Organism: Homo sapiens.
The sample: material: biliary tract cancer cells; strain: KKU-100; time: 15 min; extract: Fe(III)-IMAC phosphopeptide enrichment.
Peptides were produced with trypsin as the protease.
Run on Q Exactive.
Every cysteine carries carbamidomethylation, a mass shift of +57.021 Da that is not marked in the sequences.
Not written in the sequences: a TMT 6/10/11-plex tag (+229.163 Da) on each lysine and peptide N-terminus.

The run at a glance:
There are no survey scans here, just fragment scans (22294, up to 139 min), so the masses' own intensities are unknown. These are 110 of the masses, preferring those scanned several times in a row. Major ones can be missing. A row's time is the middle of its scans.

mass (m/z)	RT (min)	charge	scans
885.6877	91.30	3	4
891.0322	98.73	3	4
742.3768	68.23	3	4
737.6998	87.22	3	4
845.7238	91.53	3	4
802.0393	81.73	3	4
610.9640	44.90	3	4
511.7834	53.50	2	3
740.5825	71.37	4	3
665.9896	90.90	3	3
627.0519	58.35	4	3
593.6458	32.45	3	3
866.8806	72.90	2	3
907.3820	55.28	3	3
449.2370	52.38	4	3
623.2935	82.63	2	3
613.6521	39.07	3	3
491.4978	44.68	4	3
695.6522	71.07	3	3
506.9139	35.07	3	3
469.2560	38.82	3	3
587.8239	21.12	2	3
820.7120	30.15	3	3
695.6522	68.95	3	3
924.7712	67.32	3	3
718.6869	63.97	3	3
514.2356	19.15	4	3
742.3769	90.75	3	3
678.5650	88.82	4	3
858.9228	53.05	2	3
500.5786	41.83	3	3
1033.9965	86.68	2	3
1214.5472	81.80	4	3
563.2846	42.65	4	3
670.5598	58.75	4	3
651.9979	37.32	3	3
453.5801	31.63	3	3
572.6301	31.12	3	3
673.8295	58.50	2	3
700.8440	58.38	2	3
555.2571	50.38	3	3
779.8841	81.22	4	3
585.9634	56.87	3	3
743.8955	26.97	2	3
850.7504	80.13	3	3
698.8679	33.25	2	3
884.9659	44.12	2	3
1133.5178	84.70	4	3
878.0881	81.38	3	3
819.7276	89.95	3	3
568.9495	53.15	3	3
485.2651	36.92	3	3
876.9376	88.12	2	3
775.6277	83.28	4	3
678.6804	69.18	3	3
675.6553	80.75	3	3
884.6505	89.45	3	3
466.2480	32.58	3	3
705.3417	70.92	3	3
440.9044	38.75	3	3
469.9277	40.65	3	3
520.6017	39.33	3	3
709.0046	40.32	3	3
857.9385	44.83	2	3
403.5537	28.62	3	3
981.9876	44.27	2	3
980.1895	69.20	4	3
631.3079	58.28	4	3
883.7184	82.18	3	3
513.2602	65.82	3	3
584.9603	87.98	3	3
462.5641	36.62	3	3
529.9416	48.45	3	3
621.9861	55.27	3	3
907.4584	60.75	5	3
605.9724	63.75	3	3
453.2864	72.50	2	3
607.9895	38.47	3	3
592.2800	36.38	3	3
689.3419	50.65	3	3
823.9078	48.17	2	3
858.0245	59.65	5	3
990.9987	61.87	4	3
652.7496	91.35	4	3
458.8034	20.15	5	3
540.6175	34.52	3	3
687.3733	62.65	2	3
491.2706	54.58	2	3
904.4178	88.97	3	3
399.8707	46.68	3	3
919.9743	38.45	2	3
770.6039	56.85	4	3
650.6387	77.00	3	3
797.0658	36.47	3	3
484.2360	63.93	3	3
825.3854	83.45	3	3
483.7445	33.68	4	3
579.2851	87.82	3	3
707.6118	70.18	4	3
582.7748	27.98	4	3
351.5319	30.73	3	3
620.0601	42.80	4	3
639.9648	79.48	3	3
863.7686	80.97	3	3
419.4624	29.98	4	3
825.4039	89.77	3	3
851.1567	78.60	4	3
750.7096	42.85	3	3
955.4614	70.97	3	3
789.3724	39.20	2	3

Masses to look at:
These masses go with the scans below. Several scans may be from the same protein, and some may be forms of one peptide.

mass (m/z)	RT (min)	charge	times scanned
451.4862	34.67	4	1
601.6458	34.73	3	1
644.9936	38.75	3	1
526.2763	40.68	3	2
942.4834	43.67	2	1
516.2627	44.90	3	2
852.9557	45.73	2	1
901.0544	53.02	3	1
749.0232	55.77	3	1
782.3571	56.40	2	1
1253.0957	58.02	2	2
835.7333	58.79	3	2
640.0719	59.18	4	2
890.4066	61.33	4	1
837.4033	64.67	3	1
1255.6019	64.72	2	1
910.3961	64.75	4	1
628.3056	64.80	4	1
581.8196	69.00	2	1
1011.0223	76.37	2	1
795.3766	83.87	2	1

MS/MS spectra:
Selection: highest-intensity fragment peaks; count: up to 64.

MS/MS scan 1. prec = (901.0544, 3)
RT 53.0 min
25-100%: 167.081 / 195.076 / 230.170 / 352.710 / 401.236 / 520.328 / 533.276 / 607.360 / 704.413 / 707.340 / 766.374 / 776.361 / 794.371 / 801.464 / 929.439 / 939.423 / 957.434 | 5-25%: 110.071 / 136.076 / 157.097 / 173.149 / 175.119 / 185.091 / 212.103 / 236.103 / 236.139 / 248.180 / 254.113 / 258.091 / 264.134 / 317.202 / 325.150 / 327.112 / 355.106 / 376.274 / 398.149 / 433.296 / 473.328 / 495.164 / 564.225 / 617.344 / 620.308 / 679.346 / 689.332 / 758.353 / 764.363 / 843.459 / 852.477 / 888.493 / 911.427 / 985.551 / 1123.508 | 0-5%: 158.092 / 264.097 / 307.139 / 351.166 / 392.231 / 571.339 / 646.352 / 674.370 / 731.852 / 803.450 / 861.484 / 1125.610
Putative IDs:
1) STDSSSYPS[+79.9663]PCAS[+79.9663]PSPPSSGK (confidence 99%)
Fragment annotation: 136.076 (immonium Y) | 157.097 (int(PS-CO)) | 167.081 (int(PS-H2O)) | 185.091 (int(PS)) | 230.170 (tag ion) | 258.091 (int(PC)) | 317.202 (b(1)) | 352.710 (y(5)²⁺) | 376.274 (y(1)) | 392.231 (y(6)-H2O²⁺) | 401.236 (y(6)²⁺) | 433.296 (y(2)) | 520.328 (y(3)) | 533.276 (b(3)) | 607.360 (y(4)) | 620.308 (b(4)) | 679.346 (a(5)) | 689.332 (b(5)-H2O) | 704.413 (y(5)) | 707.340 (b(5)) | 766.374 (a(6)) | 776.361 (b(6)-H2O) | 794.371 (b(6)) | 801.464 (y(6)) | 888.493 (y(7)) | 929.439 (a(7)) | 939.423 (b(7)-H2O) | 957.434 (b(7)) | 985.551 (y(8)) | 1123.508 (b(9)-H3PO4) | 1125.610 (y(10)-H3PO4)

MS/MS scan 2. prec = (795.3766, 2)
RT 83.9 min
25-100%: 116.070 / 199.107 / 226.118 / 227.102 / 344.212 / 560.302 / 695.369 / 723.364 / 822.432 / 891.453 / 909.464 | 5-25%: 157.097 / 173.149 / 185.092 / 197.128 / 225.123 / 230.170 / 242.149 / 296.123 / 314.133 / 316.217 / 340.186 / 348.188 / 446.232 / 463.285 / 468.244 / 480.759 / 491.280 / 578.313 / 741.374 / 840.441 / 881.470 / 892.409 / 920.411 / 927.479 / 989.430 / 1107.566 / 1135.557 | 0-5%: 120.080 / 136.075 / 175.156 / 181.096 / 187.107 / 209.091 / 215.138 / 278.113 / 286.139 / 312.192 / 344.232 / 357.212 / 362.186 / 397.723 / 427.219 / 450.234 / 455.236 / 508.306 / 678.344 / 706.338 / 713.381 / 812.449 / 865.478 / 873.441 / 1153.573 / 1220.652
Putative IDs:
1) NFS[+79.9663]YVSPELQP (confidence 70%)
2) NFSYVS[+79.9663]PELQP (confidence 25%)
The site of the modification is ambiguous.
Fragment annotation, taking the likeliest candidate: 116.070 (y(1)) | 120.080 (immonium F) | 136.075 (immonium Y) | 157.097 (int(SP-CO)) | 185.092 (int(SP)) | 187.107 (int(VS)) | 226.118 (y(2)-H2O) | 227.102 (y(2)-NH3) | 230.170 (tag ion) | 242.149 (int(LQ)) | 296.123 (int(SPE-H2O)) | 314.133 (int(SPE)) | 316.217 (a(1)) | 340.186 (y(3)-NH3) | 344.212 (b(1)) | 357.212 (y(3)) | 427.219 (int(SPEL)) | 463.285 (a(2)) | 468.244 (y(4)-H2O) | 491.280 (b(2)) | 560.302 (b(3)-H3PO4) | 723.364 (b(4)-H3PO4) | 822.432 (b(5)-H3PO4) | 892.409 (a(5)) | 909.464 (b(6)-H3PO4) | 920.411 (b(5)) | 989.430 (b(6)-H2O) | 1135.557 (b(8)-H3PO4)

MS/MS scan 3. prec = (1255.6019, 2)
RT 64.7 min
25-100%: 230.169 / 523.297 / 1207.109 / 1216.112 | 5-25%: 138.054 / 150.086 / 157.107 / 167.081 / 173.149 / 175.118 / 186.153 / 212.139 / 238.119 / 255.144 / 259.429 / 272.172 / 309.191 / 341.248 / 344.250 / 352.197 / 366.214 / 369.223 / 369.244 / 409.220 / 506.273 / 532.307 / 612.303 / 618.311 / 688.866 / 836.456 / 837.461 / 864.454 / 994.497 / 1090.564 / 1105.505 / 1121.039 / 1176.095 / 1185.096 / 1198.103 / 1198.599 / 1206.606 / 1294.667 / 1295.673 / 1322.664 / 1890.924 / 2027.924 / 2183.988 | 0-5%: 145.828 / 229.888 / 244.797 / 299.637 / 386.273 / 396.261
Putative IDs:
1) RYWEEETVPTTAGAS[+79.9663]PGPPR (confidence 75%)
2) RYWEEETVPTT[+79.9663]AGASPGPPR (confidence 5%)
3) RYWEEETVPT[+79.9663]TAGASPGPPR (confidence 5%)
The site of the modification is ambiguous.
Fragment annotation, taking the likeliest candidate: 157.107 (y(1)-H2O) | 175.118 (y(1)) | 230.169 (tag ion) | 255.144 (y(2)-NH3) | 272.172 (y(2)) | 352.197 (y(3)-NH3) | 369.223 (y(3)) | 386.273 (b(1)) | 409.220 (y(4)-NH3) | 506.273 (y(5)-NH3) | 523.297 (y(5)) | 532.307 (b(2)-NH3) | 836.456 (a(4)) | 837.461 (a(4) 13C) | 864.454 (b(4)) | 1090.564 (y(12)-H3PO4) | 1105.505 (b(6)-NH3) | 1206.606 (precursor-H3PO4²⁺) | 1294.667 (a(8)) | 1295.673 (a(8) 13C) | 1322.664 (b(8))

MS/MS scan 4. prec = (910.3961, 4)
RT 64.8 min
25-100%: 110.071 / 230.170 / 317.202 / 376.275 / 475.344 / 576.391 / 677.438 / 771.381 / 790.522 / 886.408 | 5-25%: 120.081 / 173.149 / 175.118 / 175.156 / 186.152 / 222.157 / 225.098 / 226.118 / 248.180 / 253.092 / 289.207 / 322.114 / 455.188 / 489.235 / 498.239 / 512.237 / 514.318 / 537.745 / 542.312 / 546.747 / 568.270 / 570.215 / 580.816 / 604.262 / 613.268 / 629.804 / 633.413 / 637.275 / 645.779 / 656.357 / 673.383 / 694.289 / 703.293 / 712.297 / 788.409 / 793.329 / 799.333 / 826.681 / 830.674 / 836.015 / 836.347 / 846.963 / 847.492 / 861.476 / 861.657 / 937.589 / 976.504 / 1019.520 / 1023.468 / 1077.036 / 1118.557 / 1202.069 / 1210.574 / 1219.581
Putative IDs:
1) SPQNDDHS[+79.9663]DT[+79.9663]DSEENRDNQQFLTTVK (confidence 75%)
2) SPQNDDHS[+79.9663]DTDS[+79.9663]EENRDNQQFLTTVK (confidence 20%)
The site of the modification is ambiguous.
Fragment annotation, taking the likeliest candidate: 110.071 (immonium H) | 120.081 (immonium F) | 225.098 (int(DH-CO)) | 226.118 (int(PQ)) | 230.170 (tag ion) | 253.092 (int(DH)) | 289.207 (a(1)) | 317.202 (b(1)) | 376.275 (y(1)) | 455.188 (int(PQND)) | 475.344 (y(2)) | 512.237 (b(7)²⁺) | 514.318 (a(3)) | 542.312 (b(3)) | 546.747 (b(8)-H3PO4²⁺) | 570.215 (int(PQNDD)) | 576.391 (y(3)) | 604.262 (b(9)-H3PO4²⁺) | 656.357 (b(4)) | 677.438 (y(4)) | 771.381 (b(5)) | 790.522 (y(5)) | 846.963 (y(12)²⁺) | 886.408 (b(6)) | 937.589 (y(6)) | 1019.520 (y(15)²⁺) | 1023.468 (b(7)) | 1077.036 (y(16)²⁺) | 1118.557 (y(17)-H3PO4²⁺)

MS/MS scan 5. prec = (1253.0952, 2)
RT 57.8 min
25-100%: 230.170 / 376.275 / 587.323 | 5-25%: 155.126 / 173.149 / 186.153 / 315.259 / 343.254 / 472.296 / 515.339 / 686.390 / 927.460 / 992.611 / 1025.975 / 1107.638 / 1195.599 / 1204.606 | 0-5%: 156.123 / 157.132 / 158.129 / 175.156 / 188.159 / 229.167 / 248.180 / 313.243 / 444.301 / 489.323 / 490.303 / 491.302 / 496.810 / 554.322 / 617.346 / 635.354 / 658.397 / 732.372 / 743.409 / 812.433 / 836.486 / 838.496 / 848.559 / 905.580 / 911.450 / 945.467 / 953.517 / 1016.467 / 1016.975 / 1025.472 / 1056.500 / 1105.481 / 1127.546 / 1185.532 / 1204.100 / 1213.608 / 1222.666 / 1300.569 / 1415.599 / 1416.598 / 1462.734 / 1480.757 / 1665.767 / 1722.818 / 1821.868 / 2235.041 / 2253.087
Putative IDs:
1) IEDVGS[+79.9663]DEEDDSGKDK (confidence 99%)
Fragment annotation: 230.170 (tag ion) | 315.259 (a(1)) | 343.254 (b(1)) | 376.275 (y(1)) | 444.301 (a(2)) | 472.296 (b(2)) | 491.302 (y(2)) | 587.323 (b(3)) | 617.346 (int(DSGK)) | 658.397 (a(4)) | 686.390 (b(4)) | 732.372 (y(9)-NH3²⁺) | 743.409 (b(5)) | 812.433 (b(6)-H3PO4) | 848.559 (y(3)) | 905.580 (y(4)) | 927.460 (b(7)-H3PO4) | 992.611 (y(5)) | 1016.467 (b(15)-H3PO4²⁺) | 1016.975 (b(15)-H3PO4²⁺ 13C) | 1056.500 (b(8)-H3PO4) | 1107.638 (y(6)) | 1204.100 (precursor-H3PO4²⁺) | 1222.666 (y(7)) | 1300.569 (b(10)-H3PO4) | 1415.599 (b(11)-H3PO4) | 1416.598 (b(11)-H3PO4 13C) | 1462.734 (y(9)-H2O) | 1480.757 (y(9))

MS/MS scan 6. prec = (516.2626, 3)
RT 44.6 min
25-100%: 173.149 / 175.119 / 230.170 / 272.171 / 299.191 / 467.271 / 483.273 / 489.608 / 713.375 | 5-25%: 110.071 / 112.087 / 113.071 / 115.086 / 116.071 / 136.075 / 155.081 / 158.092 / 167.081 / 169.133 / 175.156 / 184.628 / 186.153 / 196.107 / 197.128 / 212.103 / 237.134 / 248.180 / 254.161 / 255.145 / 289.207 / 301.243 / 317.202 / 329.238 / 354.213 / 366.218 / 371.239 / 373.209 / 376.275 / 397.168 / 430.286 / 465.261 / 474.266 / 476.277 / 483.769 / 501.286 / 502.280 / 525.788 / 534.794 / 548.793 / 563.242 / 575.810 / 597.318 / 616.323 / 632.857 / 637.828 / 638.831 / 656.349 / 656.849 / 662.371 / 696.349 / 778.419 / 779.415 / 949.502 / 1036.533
Putative IDs:
1) S[+79.9663]PSPRPNMPVR (confidence 90%)
2) S[+79.9663]PSPRPNMVPR (confidence 5%)
Two adjacent residues could be the other way round.
Fragment annotation, taking the likeliest candidate: 112.087 (immonium R-NH3) | 158.092 (y(1)-NH3) | 175.119 (y(1)) | 230.170 (tag ion) | 354.213 (y(3)-NH3) | 371.239 (y(3)) | 397.168 (b(1)) | 474.266 (b(7)-H3PO4²⁺) | 483.273 (b(3)-H3PO4) | 483.769 (y(8)²⁺) | 502.280 (y(4)) | 563.242 (b(3)-H2O) | 575.810 (y(10)²⁺) | 616.323 (y(5)) | 696.349 (y(6)-NH3) | 713.375 (y(6)) | 949.502 (y(8)-NH3) | 1036.533 (y(9)-NH3)

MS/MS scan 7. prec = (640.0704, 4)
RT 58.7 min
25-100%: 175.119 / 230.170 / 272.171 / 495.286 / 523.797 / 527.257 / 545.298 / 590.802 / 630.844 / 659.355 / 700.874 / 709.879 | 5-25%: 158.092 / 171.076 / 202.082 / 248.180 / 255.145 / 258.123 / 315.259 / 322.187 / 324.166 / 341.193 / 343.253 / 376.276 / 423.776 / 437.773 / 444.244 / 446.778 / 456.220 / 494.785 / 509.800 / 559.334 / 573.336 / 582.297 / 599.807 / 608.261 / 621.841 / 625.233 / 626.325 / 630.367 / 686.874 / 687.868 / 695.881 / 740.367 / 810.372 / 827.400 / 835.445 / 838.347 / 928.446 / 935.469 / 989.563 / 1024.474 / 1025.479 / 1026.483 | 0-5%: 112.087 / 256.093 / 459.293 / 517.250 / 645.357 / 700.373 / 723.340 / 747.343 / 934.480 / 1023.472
Putative IDs: unassigned

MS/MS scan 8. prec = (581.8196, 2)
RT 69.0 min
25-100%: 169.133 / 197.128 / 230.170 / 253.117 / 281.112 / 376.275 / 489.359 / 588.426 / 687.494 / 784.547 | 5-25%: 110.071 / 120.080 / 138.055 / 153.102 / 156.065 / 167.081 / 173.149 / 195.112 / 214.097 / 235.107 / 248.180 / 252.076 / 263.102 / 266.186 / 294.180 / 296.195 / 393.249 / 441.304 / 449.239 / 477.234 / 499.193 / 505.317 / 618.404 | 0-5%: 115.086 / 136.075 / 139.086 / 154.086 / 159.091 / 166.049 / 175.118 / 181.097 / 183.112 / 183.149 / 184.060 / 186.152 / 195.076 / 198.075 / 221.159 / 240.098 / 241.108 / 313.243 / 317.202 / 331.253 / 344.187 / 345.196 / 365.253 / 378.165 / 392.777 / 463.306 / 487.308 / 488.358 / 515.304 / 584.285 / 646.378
Putative IDs:
1) DGGCPAK (confidence 85%)
Fragment annotation: 230.170 (tag ion) | 317.202 (a(1)) | 344.187 (y(4)-NH3²⁺) | 345.196 (b(1)) | 376.275 (y(1))

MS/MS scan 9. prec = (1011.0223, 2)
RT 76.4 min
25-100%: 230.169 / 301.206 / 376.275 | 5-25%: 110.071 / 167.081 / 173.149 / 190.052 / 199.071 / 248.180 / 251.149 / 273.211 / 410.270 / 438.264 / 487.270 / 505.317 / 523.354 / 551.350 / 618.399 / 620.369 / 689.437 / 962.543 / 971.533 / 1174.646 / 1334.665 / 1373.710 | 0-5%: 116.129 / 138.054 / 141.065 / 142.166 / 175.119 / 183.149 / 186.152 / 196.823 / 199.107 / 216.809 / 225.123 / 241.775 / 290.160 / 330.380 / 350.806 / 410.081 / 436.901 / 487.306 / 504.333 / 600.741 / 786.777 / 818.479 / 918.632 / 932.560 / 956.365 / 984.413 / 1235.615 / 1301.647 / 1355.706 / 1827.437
Putative IDs:
1) AHLS[+79.9663]ENELEALEK (confidence 99%)
Fragment annotation: 110.071 (immonium H) | 230.169 (tag ion) | 273.211 (a(1)) | 301.206 (b(1)) | 376.275 (y(1)) | 410.270 (a(2)) | 438.264 (b(2)) | 487.306 (y(2)-H2O) | 505.317 (y(2)) | 523.354 (a(3)) | 551.350 (b(3)) | 618.399 (y(3)) | 620.369 (b(4)-H3PO4) | 689.437 (y(4)) | 818.479 (y(5)) | 1174.646 (y(8))

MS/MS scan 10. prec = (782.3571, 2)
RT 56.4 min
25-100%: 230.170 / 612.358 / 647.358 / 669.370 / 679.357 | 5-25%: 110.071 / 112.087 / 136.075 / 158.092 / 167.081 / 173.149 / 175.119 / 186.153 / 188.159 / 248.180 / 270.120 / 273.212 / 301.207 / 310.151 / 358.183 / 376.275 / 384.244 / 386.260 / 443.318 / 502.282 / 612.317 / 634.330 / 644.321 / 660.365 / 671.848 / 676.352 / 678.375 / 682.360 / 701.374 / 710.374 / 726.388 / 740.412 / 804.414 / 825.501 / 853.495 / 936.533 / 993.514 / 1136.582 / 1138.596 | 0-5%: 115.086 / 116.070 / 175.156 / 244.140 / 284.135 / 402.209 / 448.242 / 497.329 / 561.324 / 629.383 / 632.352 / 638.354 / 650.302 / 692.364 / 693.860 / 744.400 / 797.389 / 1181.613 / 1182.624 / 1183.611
Putative IDs:
1) AM[+15.9949]LDQLM[+15.9949]GTS[+79.9663]R (confidence 80%)
2) AM[+15.9949]LDQLM[+15.9949]GT[+79.9663]SR (confidence 10%)
The site of the modification is ambiguous.
Fragment annotation, taking the likeliest candidate: 112.087 (immonium R-NH3) | 158.092 (y(1)-NH3) | 175.119 (y(1)) | 230.170 (tag ion) | 244.140 (y(2)-H3PO4) | 273.212 (a(1)) | 301.207 (b(1)) | 384.244 (b(2)-CH4SO) | 402.209 (y(4)-H3PO4) | 448.242 (b(2)) | 497.329 (b(3)-CH4SO) | 561.324 (b(3)) | 612.358 (b(4)-CH4SO) | 676.352 (b(4)) | 740.412 (b(5)-CH4SO) | 804.414 (b(5)) | 853.495 (b(6)-CH4SO)

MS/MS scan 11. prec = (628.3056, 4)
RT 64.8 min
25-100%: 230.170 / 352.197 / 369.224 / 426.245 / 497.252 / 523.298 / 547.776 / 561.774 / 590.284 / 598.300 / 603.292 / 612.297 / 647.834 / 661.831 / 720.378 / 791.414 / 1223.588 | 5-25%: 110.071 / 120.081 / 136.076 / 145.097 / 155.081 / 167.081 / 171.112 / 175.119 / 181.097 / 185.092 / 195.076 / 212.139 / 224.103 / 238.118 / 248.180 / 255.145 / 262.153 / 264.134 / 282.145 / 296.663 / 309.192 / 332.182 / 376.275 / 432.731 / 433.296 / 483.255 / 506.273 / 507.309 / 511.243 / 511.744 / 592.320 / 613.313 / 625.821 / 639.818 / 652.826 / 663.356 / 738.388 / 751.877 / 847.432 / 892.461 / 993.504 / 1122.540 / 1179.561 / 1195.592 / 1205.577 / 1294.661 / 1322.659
Putative IDs:
1) RYWEEETVPTTAGAS[+79.9663]PGPPR (confidence 99%)
Fragment annotation: 136.076 (immonium Y) | 155.081 (int(PG)) | 175.119 (y(1)) | 230.170 (tag ion) | 255.145 (y(2)-NH3) | 262.153 (y(5)²⁺) | 296.663 (y(6)-H3PO4²⁺) | 332.182 (y(7)-H3PO4²⁺) | 352.197 (y(3)-NH3) | 369.224 (y(3)) | 426.245 (y(4)) | 432.731 (b(4)²⁺) | 497.252 (b(5)²⁺) | 506.273 (y(5)-NH3) | 523.298 (y(5)) | 561.774 (b(6)²⁺) | 592.320 (y(6)-H3PO4) | 603.292 (b(7)-H2O²⁺) | 612.297 (b(7)²⁺) | 652.826 (b(8)-H2O²⁺) | 661.831 (b(8)²⁺) | 663.356 (y(7)-H3PO4) | 720.378 (y(8)-H3PO4) | 751.877 (b(10)-H2O²⁺) | 791.414 (y(9)-H3PO4) | 847.432 (b(4)-NH3) | 892.461 (y(10)-H3PO4) | 993.504 (b(5)) | 1122.540 (b(6)) | 1195.592 (a(7)) | 1205.577 (b(7)-H2O) | 1223.588 (b(7)) | 1294.661 (a(8)) | 1322.659 (b(8))

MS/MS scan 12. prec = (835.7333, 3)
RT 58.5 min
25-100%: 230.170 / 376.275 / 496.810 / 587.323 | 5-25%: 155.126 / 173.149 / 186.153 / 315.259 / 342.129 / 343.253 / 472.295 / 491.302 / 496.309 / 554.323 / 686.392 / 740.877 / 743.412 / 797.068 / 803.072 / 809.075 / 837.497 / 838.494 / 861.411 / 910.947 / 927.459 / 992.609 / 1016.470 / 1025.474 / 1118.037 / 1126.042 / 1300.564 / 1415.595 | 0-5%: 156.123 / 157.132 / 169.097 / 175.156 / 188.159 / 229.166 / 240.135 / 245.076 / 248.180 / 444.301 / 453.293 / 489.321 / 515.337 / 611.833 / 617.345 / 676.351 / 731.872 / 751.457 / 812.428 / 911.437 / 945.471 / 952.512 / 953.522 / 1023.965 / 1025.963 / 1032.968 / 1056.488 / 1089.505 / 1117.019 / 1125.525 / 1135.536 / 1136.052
The same neutral mass as scan 5, at another charge. Shared peaks include that scan's b(1), b(2), b(3), b(4), b(5), y(1), y(2) and y(5).
Putative IDs:
1) IEDVGS[+79.9663]DEEDDSGKDK (confidence 99%)
Fragment annotation: 230.170 (tag ion) | 245.076 (int(ED)) | 315.259 (a(1)) | 343.253 (b(1)) | 376.275 (y(1)) | 444.301 (a(2)) | 453.293 (y(4)²⁺) | 472.295 (b(2)) | 491.302 (y(2)) | 496.810 (y(5)²⁺) | 554.323 (y(6)²⁺) | 587.323 (b(3)) | 611.833 (y(7)²⁺) | 617.345 (int(DSGK)) | 676.351 (y(8)²⁺) | 686.392 (b(4)) | 731.872 (y(9)-H2O²⁺) | 740.877 (y(9)²⁺) | 743.412 (b(5)) | 803.072 (precursor-H3PO4³⁺) | 812.428 (b(6)-H3PO4) | 861.411 (y(12)-H3PO4²⁺) | 910.947 (y(13)-H3PO4²⁺) | 927.459 (b(7)-H3PO4) | 992.609 (y(5)) | 1016.470 (b(15)-H3PO4²⁺) | 1300.564 (b(10)-H3PO4) | 1415.595 (b(11)-H3PO4)

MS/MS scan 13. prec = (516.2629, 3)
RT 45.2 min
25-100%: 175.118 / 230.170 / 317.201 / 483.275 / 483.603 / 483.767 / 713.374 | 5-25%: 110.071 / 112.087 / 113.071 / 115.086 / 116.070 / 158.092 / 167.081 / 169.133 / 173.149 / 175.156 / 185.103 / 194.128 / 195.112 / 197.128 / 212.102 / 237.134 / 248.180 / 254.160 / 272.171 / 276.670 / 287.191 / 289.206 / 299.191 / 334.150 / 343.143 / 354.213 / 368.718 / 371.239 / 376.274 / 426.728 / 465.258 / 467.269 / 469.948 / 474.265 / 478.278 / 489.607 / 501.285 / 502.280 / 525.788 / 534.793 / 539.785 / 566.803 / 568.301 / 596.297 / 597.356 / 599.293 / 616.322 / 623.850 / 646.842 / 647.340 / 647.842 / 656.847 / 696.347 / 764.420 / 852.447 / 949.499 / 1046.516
The same precursor as scan 6. A modification may sit on another residue here, which would move the fragments between the two sites. Recurring here: scan 6's y(1), y(3), y(4), y(5), y(6) and y(8)²⁺.
Putative IDs:
1) SPS[+79.9663]PRPNMPVR (confidence 99%)
Fragment annotation: 112.087 (immonium R-NH3) | 158.092 (y(1)-NH3) | 169.133 (int(PV-CO)) | 175.118 (y(1)) | 197.128 (int(PV)) | 212.102 (int(PN)) | 230.170 (tag ion) | 254.160 (int(PR)) | 289.206 (a(1)) | 317.201 (b(1)) | 343.143 (int(PNM)) | 354.213 (y(3)-NH3) | 368.718 (b(5)-H3PO4²⁺) | 371.239 (y(3)) | 426.728 (y(7)-NH3²⁺) | 465.258 (int(PRPN)) | 474.265 (b(7)-H3PO4²⁺) | 483.275 (b(3)-H3PO4) | 483.603 (precursor-H3PO4³⁺) | 483.767 (y(8)²⁺) | 502.280 (y(4)) | 539.785 (b(8)-H3PO4²⁺) | 566.803 (y(10)-H3PO4²⁺) | 596.297 (int(PRPNM)) | 599.293 (y(5)-NH3) | 616.322 (y(5)) | 696.347 (y(6)-NH3) | 713.374 (y(6)) | 852.447 (y(7)-NH3) | 949.499 (y(8)-NH3)

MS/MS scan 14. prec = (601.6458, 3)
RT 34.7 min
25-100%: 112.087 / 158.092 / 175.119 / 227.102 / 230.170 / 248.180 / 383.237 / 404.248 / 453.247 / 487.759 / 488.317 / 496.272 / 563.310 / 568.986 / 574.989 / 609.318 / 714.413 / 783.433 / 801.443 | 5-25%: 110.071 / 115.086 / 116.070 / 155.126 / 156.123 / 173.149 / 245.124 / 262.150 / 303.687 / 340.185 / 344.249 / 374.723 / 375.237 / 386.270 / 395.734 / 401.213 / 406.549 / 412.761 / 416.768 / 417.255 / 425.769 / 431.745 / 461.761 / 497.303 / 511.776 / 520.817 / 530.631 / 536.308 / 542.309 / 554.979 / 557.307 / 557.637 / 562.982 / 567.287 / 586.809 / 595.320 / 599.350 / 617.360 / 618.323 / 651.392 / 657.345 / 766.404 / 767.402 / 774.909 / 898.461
Putative IDs:
1) RQHRDS[+79.9663]PEILSR (confidence 99%)
Fragment annotation: 110.071 (immonium H) | 112.087 (immonium R-NH3) | 158.092 (y(1)-NH3) | 175.119 (y(1)) | 227.102 (int(PE)) | 230.170 (tag ion) | 245.124 (y(2)-NH3) | 262.150 (y(2)) | 340.185 (int(PEI)) | 375.237 (y(3)) | 386.270 (b(1)) | 395.734 (b(4)-NH3²⁺) | 404.248 (b(4)²⁺) | 453.247 (b(5)-NH3²⁺) | 461.761 (b(5)²⁺) | 488.317 (y(4)) | 496.272 (b(6)-H3PO4²⁺) | 497.303 (b(2)-NH3) | 568.986 (precursor-H3PO4³⁺) | 599.350 (y(5)-H2O) | 609.318 (b(8)-H3PO4²⁺) | 617.360 (y(5)) | 651.392 (b(3)) | 714.413 (y(6)) | 783.433 (y(7)-H3PO4) | 898.461 (y(8)-H3PO4)

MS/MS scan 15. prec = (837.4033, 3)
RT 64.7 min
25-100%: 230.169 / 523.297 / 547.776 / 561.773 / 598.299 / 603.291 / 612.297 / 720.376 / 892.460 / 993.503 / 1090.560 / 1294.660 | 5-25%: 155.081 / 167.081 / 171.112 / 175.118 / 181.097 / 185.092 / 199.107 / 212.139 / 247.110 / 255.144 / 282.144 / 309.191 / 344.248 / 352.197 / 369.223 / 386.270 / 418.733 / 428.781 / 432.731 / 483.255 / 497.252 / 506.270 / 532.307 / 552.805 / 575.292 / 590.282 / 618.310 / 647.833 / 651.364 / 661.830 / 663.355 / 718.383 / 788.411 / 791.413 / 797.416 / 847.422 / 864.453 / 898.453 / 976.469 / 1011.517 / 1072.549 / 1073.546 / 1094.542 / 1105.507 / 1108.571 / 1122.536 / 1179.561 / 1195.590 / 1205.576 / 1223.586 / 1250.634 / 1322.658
The same neutral mass as scan 11, at another charge and at about the same time. The peaks in common include scan 11's b(6)²⁺, b(7), b(7)²⁺, b(8), b(8)²⁺, y(1), y(3) and y(5).
Putative IDs:
1) RYWEEETVPTTAGAS[+79.9663]PGPPR (confidence 99%)
Fragment annotation: 155.081 (int(PG)) | 171.112 (int(PT-CO)) | 175.118 (y(1)) | 181.097 (int(PT-H2O)) | 199.107 (int(PT)) | 230.169 (tag ion) | 255.144 (y(2)-NH3) | 352.197 (y(3)-NH3) | 369.223 (y(3)) | 386.270 (b(1)) | 432.731 (b(4)²⁺) | 497.252 (b(5)²⁺) | 506.270 (y(5)-NH3) | 523.297 (y(5)) | 532.307 (b(2)-NH3) | 561.773 (b(6)²⁺) | 603.291 (b(7)-H2O²⁺) | 612.297 (b(7)²⁺) | 661.830 (b(8)²⁺) | 663.355 (y(7)-H3PO4) | 718.383 (b(3)-NH3) | 720.376 (y(8)-H3PO4) | 791.413 (y(9)-H3PO4) | 847.422 (b(4)-NH3) | 864.453 (b(4)) | 892.460 (y(10)-H3PO4) | 976.469 (b(5)-NH3) | 993.503 (b(5)) | 1090.560 (y(12)-H3PO4) | 1094.542 (a(6)) | 1105.507 (b(6)-NH3) | 1122.536 (b(6)) | 1195.590 (a(7)) | 1205.576 (b(7)-H2O) | 1223.586 (b(7)) | 1294.660 (a(8)) | 1322.658 (b(8))

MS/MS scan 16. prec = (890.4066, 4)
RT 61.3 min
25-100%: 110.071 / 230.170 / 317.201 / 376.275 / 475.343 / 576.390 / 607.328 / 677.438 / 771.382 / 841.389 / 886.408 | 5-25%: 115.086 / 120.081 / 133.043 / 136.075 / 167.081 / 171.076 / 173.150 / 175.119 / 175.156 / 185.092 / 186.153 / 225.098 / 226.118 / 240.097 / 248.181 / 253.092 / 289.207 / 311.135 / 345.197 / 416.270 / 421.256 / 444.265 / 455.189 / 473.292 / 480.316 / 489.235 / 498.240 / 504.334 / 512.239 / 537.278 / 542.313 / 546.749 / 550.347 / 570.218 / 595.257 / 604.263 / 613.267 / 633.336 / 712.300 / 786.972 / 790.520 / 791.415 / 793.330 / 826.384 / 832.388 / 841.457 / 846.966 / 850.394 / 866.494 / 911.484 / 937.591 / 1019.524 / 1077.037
Putative IDs:
1) SPQNDDHS[+79.9663]DTDSEENRDNQQFLTTVK (confidence 90%)
2) SPQNDDHSDT[+79.9663]DSEENRDNQQFLTTVK (confidence 5%)
The site of the modification is ambiguous.
Fragment annotation, taking the likeliest candidate: 110.071 (immonium H) | 120.081 (immonium F) | 225.098 (int(DH-CO)) | 226.118 (int(PQ)) | 230.170 (tag ion) | 253.092 (int(DH)) | 289.207 (a(1)) | 317.201 (b(1)) | 376.275 (y(1)) | 455.189 (int(PQND)) | 475.343 (y(2)) | 512.239 (b(7)²⁺) | 542.313 (b(3)) | 546.749 (b(8)-H3PO4²⁺) | 570.218 (int(PQNDD)) | 576.390 (y(3)) | 604.263 (b(9)-H3PO4²⁺) | 677.438 (y(4)) | 712.300 (b(11)-H3PO4²⁺) | 771.382 (b(5)) | 790.520 (y(5)) | 846.966 (y(12)²⁺) | 886.408 (b(6)) | 911.484 (y(13)²⁺) | 937.591 (y(6)) | 1019.524 (y(15)²⁺) | 1077.037 (y(16)²⁺)

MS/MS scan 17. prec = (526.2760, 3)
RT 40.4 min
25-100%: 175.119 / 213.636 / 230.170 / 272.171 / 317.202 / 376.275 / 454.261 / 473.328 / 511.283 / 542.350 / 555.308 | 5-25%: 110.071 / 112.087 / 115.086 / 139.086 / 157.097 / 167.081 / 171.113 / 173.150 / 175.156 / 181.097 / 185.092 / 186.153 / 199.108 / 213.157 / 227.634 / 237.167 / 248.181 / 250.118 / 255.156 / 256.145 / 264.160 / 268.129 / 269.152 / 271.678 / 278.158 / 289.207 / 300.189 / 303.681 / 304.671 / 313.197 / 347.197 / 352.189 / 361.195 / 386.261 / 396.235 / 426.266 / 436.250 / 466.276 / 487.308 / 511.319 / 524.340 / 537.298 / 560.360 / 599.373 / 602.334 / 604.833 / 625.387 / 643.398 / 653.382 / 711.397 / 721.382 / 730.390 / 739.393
Putative IDs:
1) SHTPSPTS[+79.9663]PK (confidence 75%)
2) SHTPS[+79.9663]PTSPK (confidence 10%)
3) SHTPSPT[+79.9663]SPK (confidence 10%)
The site of the modification is ambiguous.
Fragment annotation, taking the likeliest candidate: 110.071 (immonium H) | 157.097 (int(PS-CO)) | 167.081 (int(PS-H2O)) | 171.113 (int(TP-CO)) | 181.097 (int(TP-H2O)) | 185.092 (int(PS)) | 199.108 (int(TP)) | 227.634 (b(2)²⁺) | 230.170 (tag ion) | 237.167 (y(2)²⁺) | 269.152 (b(3)-H2O²⁺) | 271.678 (y(3)-H3PO4²⁺) | 278.158 (b(3)²⁺) | 289.207 (a(1)) | 317.202 (b(1)) | 361.195 (b(5)-H2O²⁺) | 376.275 (y(1)) | 426.266 (a(2)) | 436.250 (b(2)-H2O) | 454.261 (b(2)) | 473.328 (y(2)) | 537.298 (b(3)-H2O) | 542.350 (y(3)-H3PO4) | 555.308 (b(3)) | 643.398 (y(4)-H3PO4) | 711.397 (a(5)) | 721.382 (b(5)-H2O) | 739.393 (b(5))

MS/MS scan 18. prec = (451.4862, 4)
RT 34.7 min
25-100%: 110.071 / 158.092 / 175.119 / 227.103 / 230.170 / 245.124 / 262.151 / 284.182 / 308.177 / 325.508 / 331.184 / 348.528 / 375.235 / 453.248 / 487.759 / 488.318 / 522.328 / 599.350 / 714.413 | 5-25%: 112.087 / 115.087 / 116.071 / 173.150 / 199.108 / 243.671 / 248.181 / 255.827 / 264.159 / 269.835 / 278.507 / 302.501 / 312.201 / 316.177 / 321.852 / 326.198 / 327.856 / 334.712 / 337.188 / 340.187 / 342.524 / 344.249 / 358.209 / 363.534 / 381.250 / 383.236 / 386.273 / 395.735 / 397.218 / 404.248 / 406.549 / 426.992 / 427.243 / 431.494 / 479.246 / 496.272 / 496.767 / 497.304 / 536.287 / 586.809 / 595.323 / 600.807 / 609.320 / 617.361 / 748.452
The same neutral mass as scan 14, at another charge and at about the same time. The peaks in common include scan 14's b(1), b(4)²⁺, y(1), y(2), y(3), y(4), y(5) and y(6).
Putative IDs:
1) RQHRDS[+79.9663]PEILSR (confidence 99%)
Fragment annotation: 110.071 (immonium H) | 112.087 (immonium R-NH3) | 158.092 (y(1)-NH3) | 175.119 (y(1)) | 199.108 (int(PE-CO)) | 227.103 (int(PE)) | 230.170 (tag ion) | 245.124 (y(2)-NH3) | 262.151 (y(2)) | 269.835 (b(4)³⁺) | 308.177 (b(5)³⁺) | 326.198 (b(3)²⁺) | 340.187 (int(PEI)) | 358.209 (y(3)-NH3) | 375.235 (y(3)) | 386.273 (b(1)) | 395.735 (b(4)-NH3²⁺) | 404.248 (b(4)²⁺) | 426.992 (precursor-H3PO4⁴⁺) | 427.243 (precursor-H3PO4⁴⁺ 13C) | 453.248 (b(5)-NH3²⁺) | 488.318 (y(4)) | 496.272 (b(6)-H3PO4²⁺) | 497.304 (b(2)-NH3) | 599.350 (y(5)-H2O) | 609.320 (b(8)-H3PO4²⁺) | 617.361 (y(5)) | 714.413 (y(6))

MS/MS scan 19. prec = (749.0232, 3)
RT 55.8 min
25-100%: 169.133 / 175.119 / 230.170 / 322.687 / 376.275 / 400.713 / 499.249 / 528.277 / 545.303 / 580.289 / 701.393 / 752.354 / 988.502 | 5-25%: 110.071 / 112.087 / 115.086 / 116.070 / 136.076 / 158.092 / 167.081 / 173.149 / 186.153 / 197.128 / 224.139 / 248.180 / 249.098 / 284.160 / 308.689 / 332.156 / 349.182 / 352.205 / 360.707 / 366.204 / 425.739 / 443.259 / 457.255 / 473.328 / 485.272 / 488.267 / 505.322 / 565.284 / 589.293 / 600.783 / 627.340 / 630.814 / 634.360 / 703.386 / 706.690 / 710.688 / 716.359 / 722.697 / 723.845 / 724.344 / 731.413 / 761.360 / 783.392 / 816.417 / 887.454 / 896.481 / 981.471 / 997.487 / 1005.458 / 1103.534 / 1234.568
Putative IDs:
1) GSNRSS[+79.9663]LMDTADGVPVSSR (confidence 90%)
2) GSNRS[+79.9663]SLMDTADGVPVSSR (confidence 5%)
The site of the modification is ambiguous.
Fragment annotation, taking the likeliest candidate: 112.087 (immonium R-NH3) | 158.092 (y(1)-NH3) | 169.133 (int(VP-CO)) | 175.119 (y(1)) | 197.128 (int(VP)) | 230.170 (tag ion) | 284.160 (int(PVS)) | 322.687 (b(4)²⁺) | 332.156 (y(3)-NH3) | 349.182 (y(3)) | 366.204 (b(5)²⁺) | 400.713 (b(6)-H3PO4²⁺) | 457.255 (b(7)-H3PO4²⁺) | 488.267 (b(3)) | 528.277 (y(5)-NH3) | 545.303 (y(5)) | 580.289 (b(9)-H3PO4²⁺) | 627.340 (b(4)-NH3) | 630.814 (b(10)-H3PO4²⁺) | 701.393 (y(7)) | 716.359 (precursor-H3PO4³⁺) | 723.845 (b(12)-H3PO4²⁺) | 724.344 (b(12)-H3PO4²⁺ 13C) | 752.354 (b(13)-H3PO4²⁺) | 816.417 (y(8)) | 887.454 (y(9)) | 988.502 (y(10)) | 1103.534 (y(11)) | 1234.568 (y(12))

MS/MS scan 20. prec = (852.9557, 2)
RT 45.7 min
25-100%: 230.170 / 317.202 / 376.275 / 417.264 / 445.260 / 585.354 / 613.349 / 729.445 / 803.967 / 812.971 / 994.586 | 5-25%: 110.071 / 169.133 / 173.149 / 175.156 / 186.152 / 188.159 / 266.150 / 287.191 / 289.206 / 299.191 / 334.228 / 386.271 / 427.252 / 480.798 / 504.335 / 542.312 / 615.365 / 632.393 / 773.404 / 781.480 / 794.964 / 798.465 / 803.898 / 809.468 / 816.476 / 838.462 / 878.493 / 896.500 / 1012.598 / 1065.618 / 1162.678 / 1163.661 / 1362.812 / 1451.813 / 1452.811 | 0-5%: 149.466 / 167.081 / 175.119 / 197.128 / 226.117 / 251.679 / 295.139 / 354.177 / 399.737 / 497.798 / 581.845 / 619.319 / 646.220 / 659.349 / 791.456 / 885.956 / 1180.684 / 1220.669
Putative IDs:
1) SQPAPVS[+79.9663]PQQK (confidence 99%)
Fragment annotation: 169.133 (int(PV-CO)) | 197.128 (int(PV)) | 226.117 (int(QP)) | 230.170 (tag ion) | 266.150 (int(PAP)) | 289.206 (a(1)) | 317.202 (b(1)) | 354.177 (int(PQQ)) | 376.275 (y(1)) | 399.737 (y(5)-H3PO4²⁺) | 417.264 (a(2)) | 427.252 (b(2)-H2O) | 445.260 (b(2)) | 497.798 (y(7)-H3PO4²⁺) | 504.335 (y(2)) | 542.312 (b(3)) | 581.845 (y(9)-H3PO4²⁺) | 585.354 (a(4)) | 613.349 (b(4)) | 615.365 (y(3)-NH3) | 632.393 (y(3)) | 729.445 (y(4)) | 781.480 (a(6)) | 791.456 (b(6)-H2O) | 798.465 (y(5)-H3PO4) | 803.967 (precursor-H3PO4²⁺) | 809.468 (b(6)) | 878.493 (b(7)-H3PO4) | 994.586 (y(7)-H3PO4) | 1065.618 (y(8)-H3PO4) | 1162.678 (y(9)-H3PO4)

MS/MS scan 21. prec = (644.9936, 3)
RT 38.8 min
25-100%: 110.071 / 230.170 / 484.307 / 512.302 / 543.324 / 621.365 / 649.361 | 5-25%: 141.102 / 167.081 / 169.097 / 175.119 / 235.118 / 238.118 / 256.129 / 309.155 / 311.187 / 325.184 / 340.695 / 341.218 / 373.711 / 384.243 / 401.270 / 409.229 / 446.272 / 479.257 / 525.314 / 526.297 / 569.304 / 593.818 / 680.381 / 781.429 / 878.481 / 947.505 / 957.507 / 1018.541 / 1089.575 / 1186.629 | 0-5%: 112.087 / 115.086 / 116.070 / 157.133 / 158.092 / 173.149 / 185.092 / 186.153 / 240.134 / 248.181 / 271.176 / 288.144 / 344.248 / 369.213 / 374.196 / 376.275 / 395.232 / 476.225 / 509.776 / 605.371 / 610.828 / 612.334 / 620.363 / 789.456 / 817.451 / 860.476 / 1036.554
Putative IDs:
1) PGQHPAAS[+79.9663]PTHPSAIR (confidence 99%)
Fragment annotation: 110.071 (immonium H) | 112.087 (immonium R-NH3) | 141.102 (int(PA-CO)) | 158.092 (y(1)-NH3) | 167.081 (int(PS-H2O)) | 169.097 (int(PA)) | 175.119 (y(1)) | 185.092 (int(PS)) | 230.170 (tag ion) | 235.118 (int(HP)) | 238.118 (int(PSA-H2O)) | 240.134 (int(PAA)) | 256.129 (int(PSA)) | 271.176 (y(2)-NH3) | 325.184 (b(4)²⁺) | 340.695 (y(6)²⁺) | 369.213 (int(PSAI)) | 373.711 (b(5)²⁺) | 384.243 (b(2)) | 409.229 (b(6)²⁺) | 446.272 (y(4)) | 479.257 (b(8)-H3PO4²⁺) | 484.307 (a(3)) | 509.776 (y(10)-H3PO4²⁺) | 512.302 (b(3)) | 525.314 (y(5)-H2O) | 526.297 (y(5)-NH3) | 543.324 (y(5)) | 593.818 (y(12)-H3PO4²⁺) | 612.334 (precursor-H3PO4³⁺) | 621.365 (a(4)) | 649.361 (b(4)) | 680.381 (y(6)) | 781.429 (y(7)) | 789.456 (a(6)) | 817.451 (b(6)) | 860.476 (y(8)-H2O) | 878.481 (y(8)) | 947.505 (y(9)-H3PO4) | 957.507 (b(8)-H3PO4) | 1018.541 (y(10)-H3PO4) | 1089.575 (y(11)-H3PO4) | 1186.629 (y(12)-H3PO4)

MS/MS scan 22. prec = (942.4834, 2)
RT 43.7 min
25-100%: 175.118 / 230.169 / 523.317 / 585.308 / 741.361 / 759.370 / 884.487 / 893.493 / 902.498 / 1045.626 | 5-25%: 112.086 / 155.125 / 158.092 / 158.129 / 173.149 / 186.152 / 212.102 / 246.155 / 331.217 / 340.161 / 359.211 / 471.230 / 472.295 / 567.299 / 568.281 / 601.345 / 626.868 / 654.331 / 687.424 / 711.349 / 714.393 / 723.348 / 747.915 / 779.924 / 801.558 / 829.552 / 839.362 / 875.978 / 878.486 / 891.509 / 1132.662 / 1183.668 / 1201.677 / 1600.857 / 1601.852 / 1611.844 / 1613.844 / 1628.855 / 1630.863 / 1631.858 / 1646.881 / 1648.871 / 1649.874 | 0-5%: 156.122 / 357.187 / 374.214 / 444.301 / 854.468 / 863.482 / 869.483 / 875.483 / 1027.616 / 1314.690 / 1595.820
Putative IDs:
1) ELKTDSS[+79.9663]PNQAR (confidence 99%)
Fragment annotation: 112.086 (immonium R-NH3) | 158.092 (y(1)-NH3) | 175.118 (y(1)) | 212.102 (int(PN)) | 230.169 (tag ion) | 246.155 (y(2)) | 331.217 (a(1)) | 340.161 (int(PNQ)) | 357.187 (y(3)-NH3) | 359.211 (b(1)) | 374.214 (y(3)) | 444.301 (a(2)) | 471.230 (y(4)-NH3) | 472.295 (b(2)) | 568.281 (y(5)-NH3) | 585.308 (y(5)) | 601.345 (b(7)-H3PO4²⁺) | 654.331 (y(6)-H3PO4) | 687.424 (int(LKTD)) | 714.393 (y(11)-H3PO4²⁺) | 741.361 (y(7)-H3PO4) | 801.558 (a(3)) | 829.552 (b(3)) | 893.493 (precursor-H3PO4²⁺) | 1027.616 (b(5)-H2O) | 1045.626 (b(5)) | 1132.662 (b(6)) | 1201.677 (b(7)-H3PO4) | 1314.690 (y(10)-H3PO4)

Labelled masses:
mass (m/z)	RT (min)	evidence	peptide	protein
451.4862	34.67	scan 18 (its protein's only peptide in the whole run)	RQHRDS[+79.9663]PEILSR	ALS2 (rests on one peptide)
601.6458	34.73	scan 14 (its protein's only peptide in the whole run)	RQHRDS[+79.9663]PEILSR	ALS2 (rests on one peptide)
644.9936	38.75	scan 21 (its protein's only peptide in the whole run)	PGQHPAAS[+79.9663]PTHPSAIR	KIF5B (rests on one peptide)
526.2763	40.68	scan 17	SHTPSPTS[+79.9663]PK (site uncertain)	CAP2
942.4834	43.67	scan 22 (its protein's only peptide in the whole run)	ELKTDSS[+79.9663]PNQAR	PTBP1 (rests on one peptide)
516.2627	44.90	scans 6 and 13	SPS[+79.9663]PRPNMPVR	YTHDC2
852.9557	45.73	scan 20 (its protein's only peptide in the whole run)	SQPAPVS[+79.9663]PQQK	KLF10 (rests on one peptide)
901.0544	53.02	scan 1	STDSSSYPS[+79.9663]PCAS[+79.9663]PSPPSSGK	YTHDC2
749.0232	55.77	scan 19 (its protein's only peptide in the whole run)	GSNRSS[+79.9663]LMDTADGVPVSSR (site uncertain)	DIP2B (rests on one peptide)
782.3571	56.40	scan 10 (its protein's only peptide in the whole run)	AM[+15.9949]LDQLM[+15.9949]GTS[+79.9663]R (site uncertain)	LUC7L2 (rests on one peptide)
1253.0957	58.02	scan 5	IEDVGS[+79.9663]DEEDDSGKDK	HSP90AB1 (or a close relative)
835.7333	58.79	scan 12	IEDVGS[+79.9663]DEEDDSGKDK	HSP90AB1 (or a close relative)
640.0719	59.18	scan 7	unassigned	-
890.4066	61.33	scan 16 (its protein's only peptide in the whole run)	SPQNDDHS[+79.9663]DTDSEENRDNQQFLTTVK (site uncertain)	PARG (rests on one peptide)
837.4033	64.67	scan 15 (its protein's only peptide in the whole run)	RYWEEETVPTTAGAS[+79.9663]PGPPR	WDR46 (rests on one peptide)
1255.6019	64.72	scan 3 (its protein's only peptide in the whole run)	RYWEEETVPTTAGAS[+79.9663]PGPPR (site uncertain)	WDR46 (rests on one peptide)
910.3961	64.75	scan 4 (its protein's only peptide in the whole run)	SPQNDDHS[+79.9663]DT[+79.9663]DSEENRDNQQFLTTVK (site uncertain)	PARG (rests on one peptide)
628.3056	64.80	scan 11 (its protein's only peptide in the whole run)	RYWEEETVPTTAGAS[+79.9663]PGPPR	WDR46 (rests on one peptide)
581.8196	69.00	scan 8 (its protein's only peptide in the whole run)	DGGCPAK	ZMAT4 (rests on one peptide)
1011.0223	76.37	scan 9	AHLS[+79.9663]ENELEALEK	RBM10
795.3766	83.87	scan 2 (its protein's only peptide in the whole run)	NFS[+79.9663]YVSPELQP (site uncertain)	PRKCH (rests on one peptide)

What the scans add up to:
- Scans 1, 6 and 13: 2 peptides of 3'-5' RNA helicase YTHDC2 (YTHDC2, Q9H6S0). These scans cover residues 1255-1275 and 1279-1289 of its 1430 residues.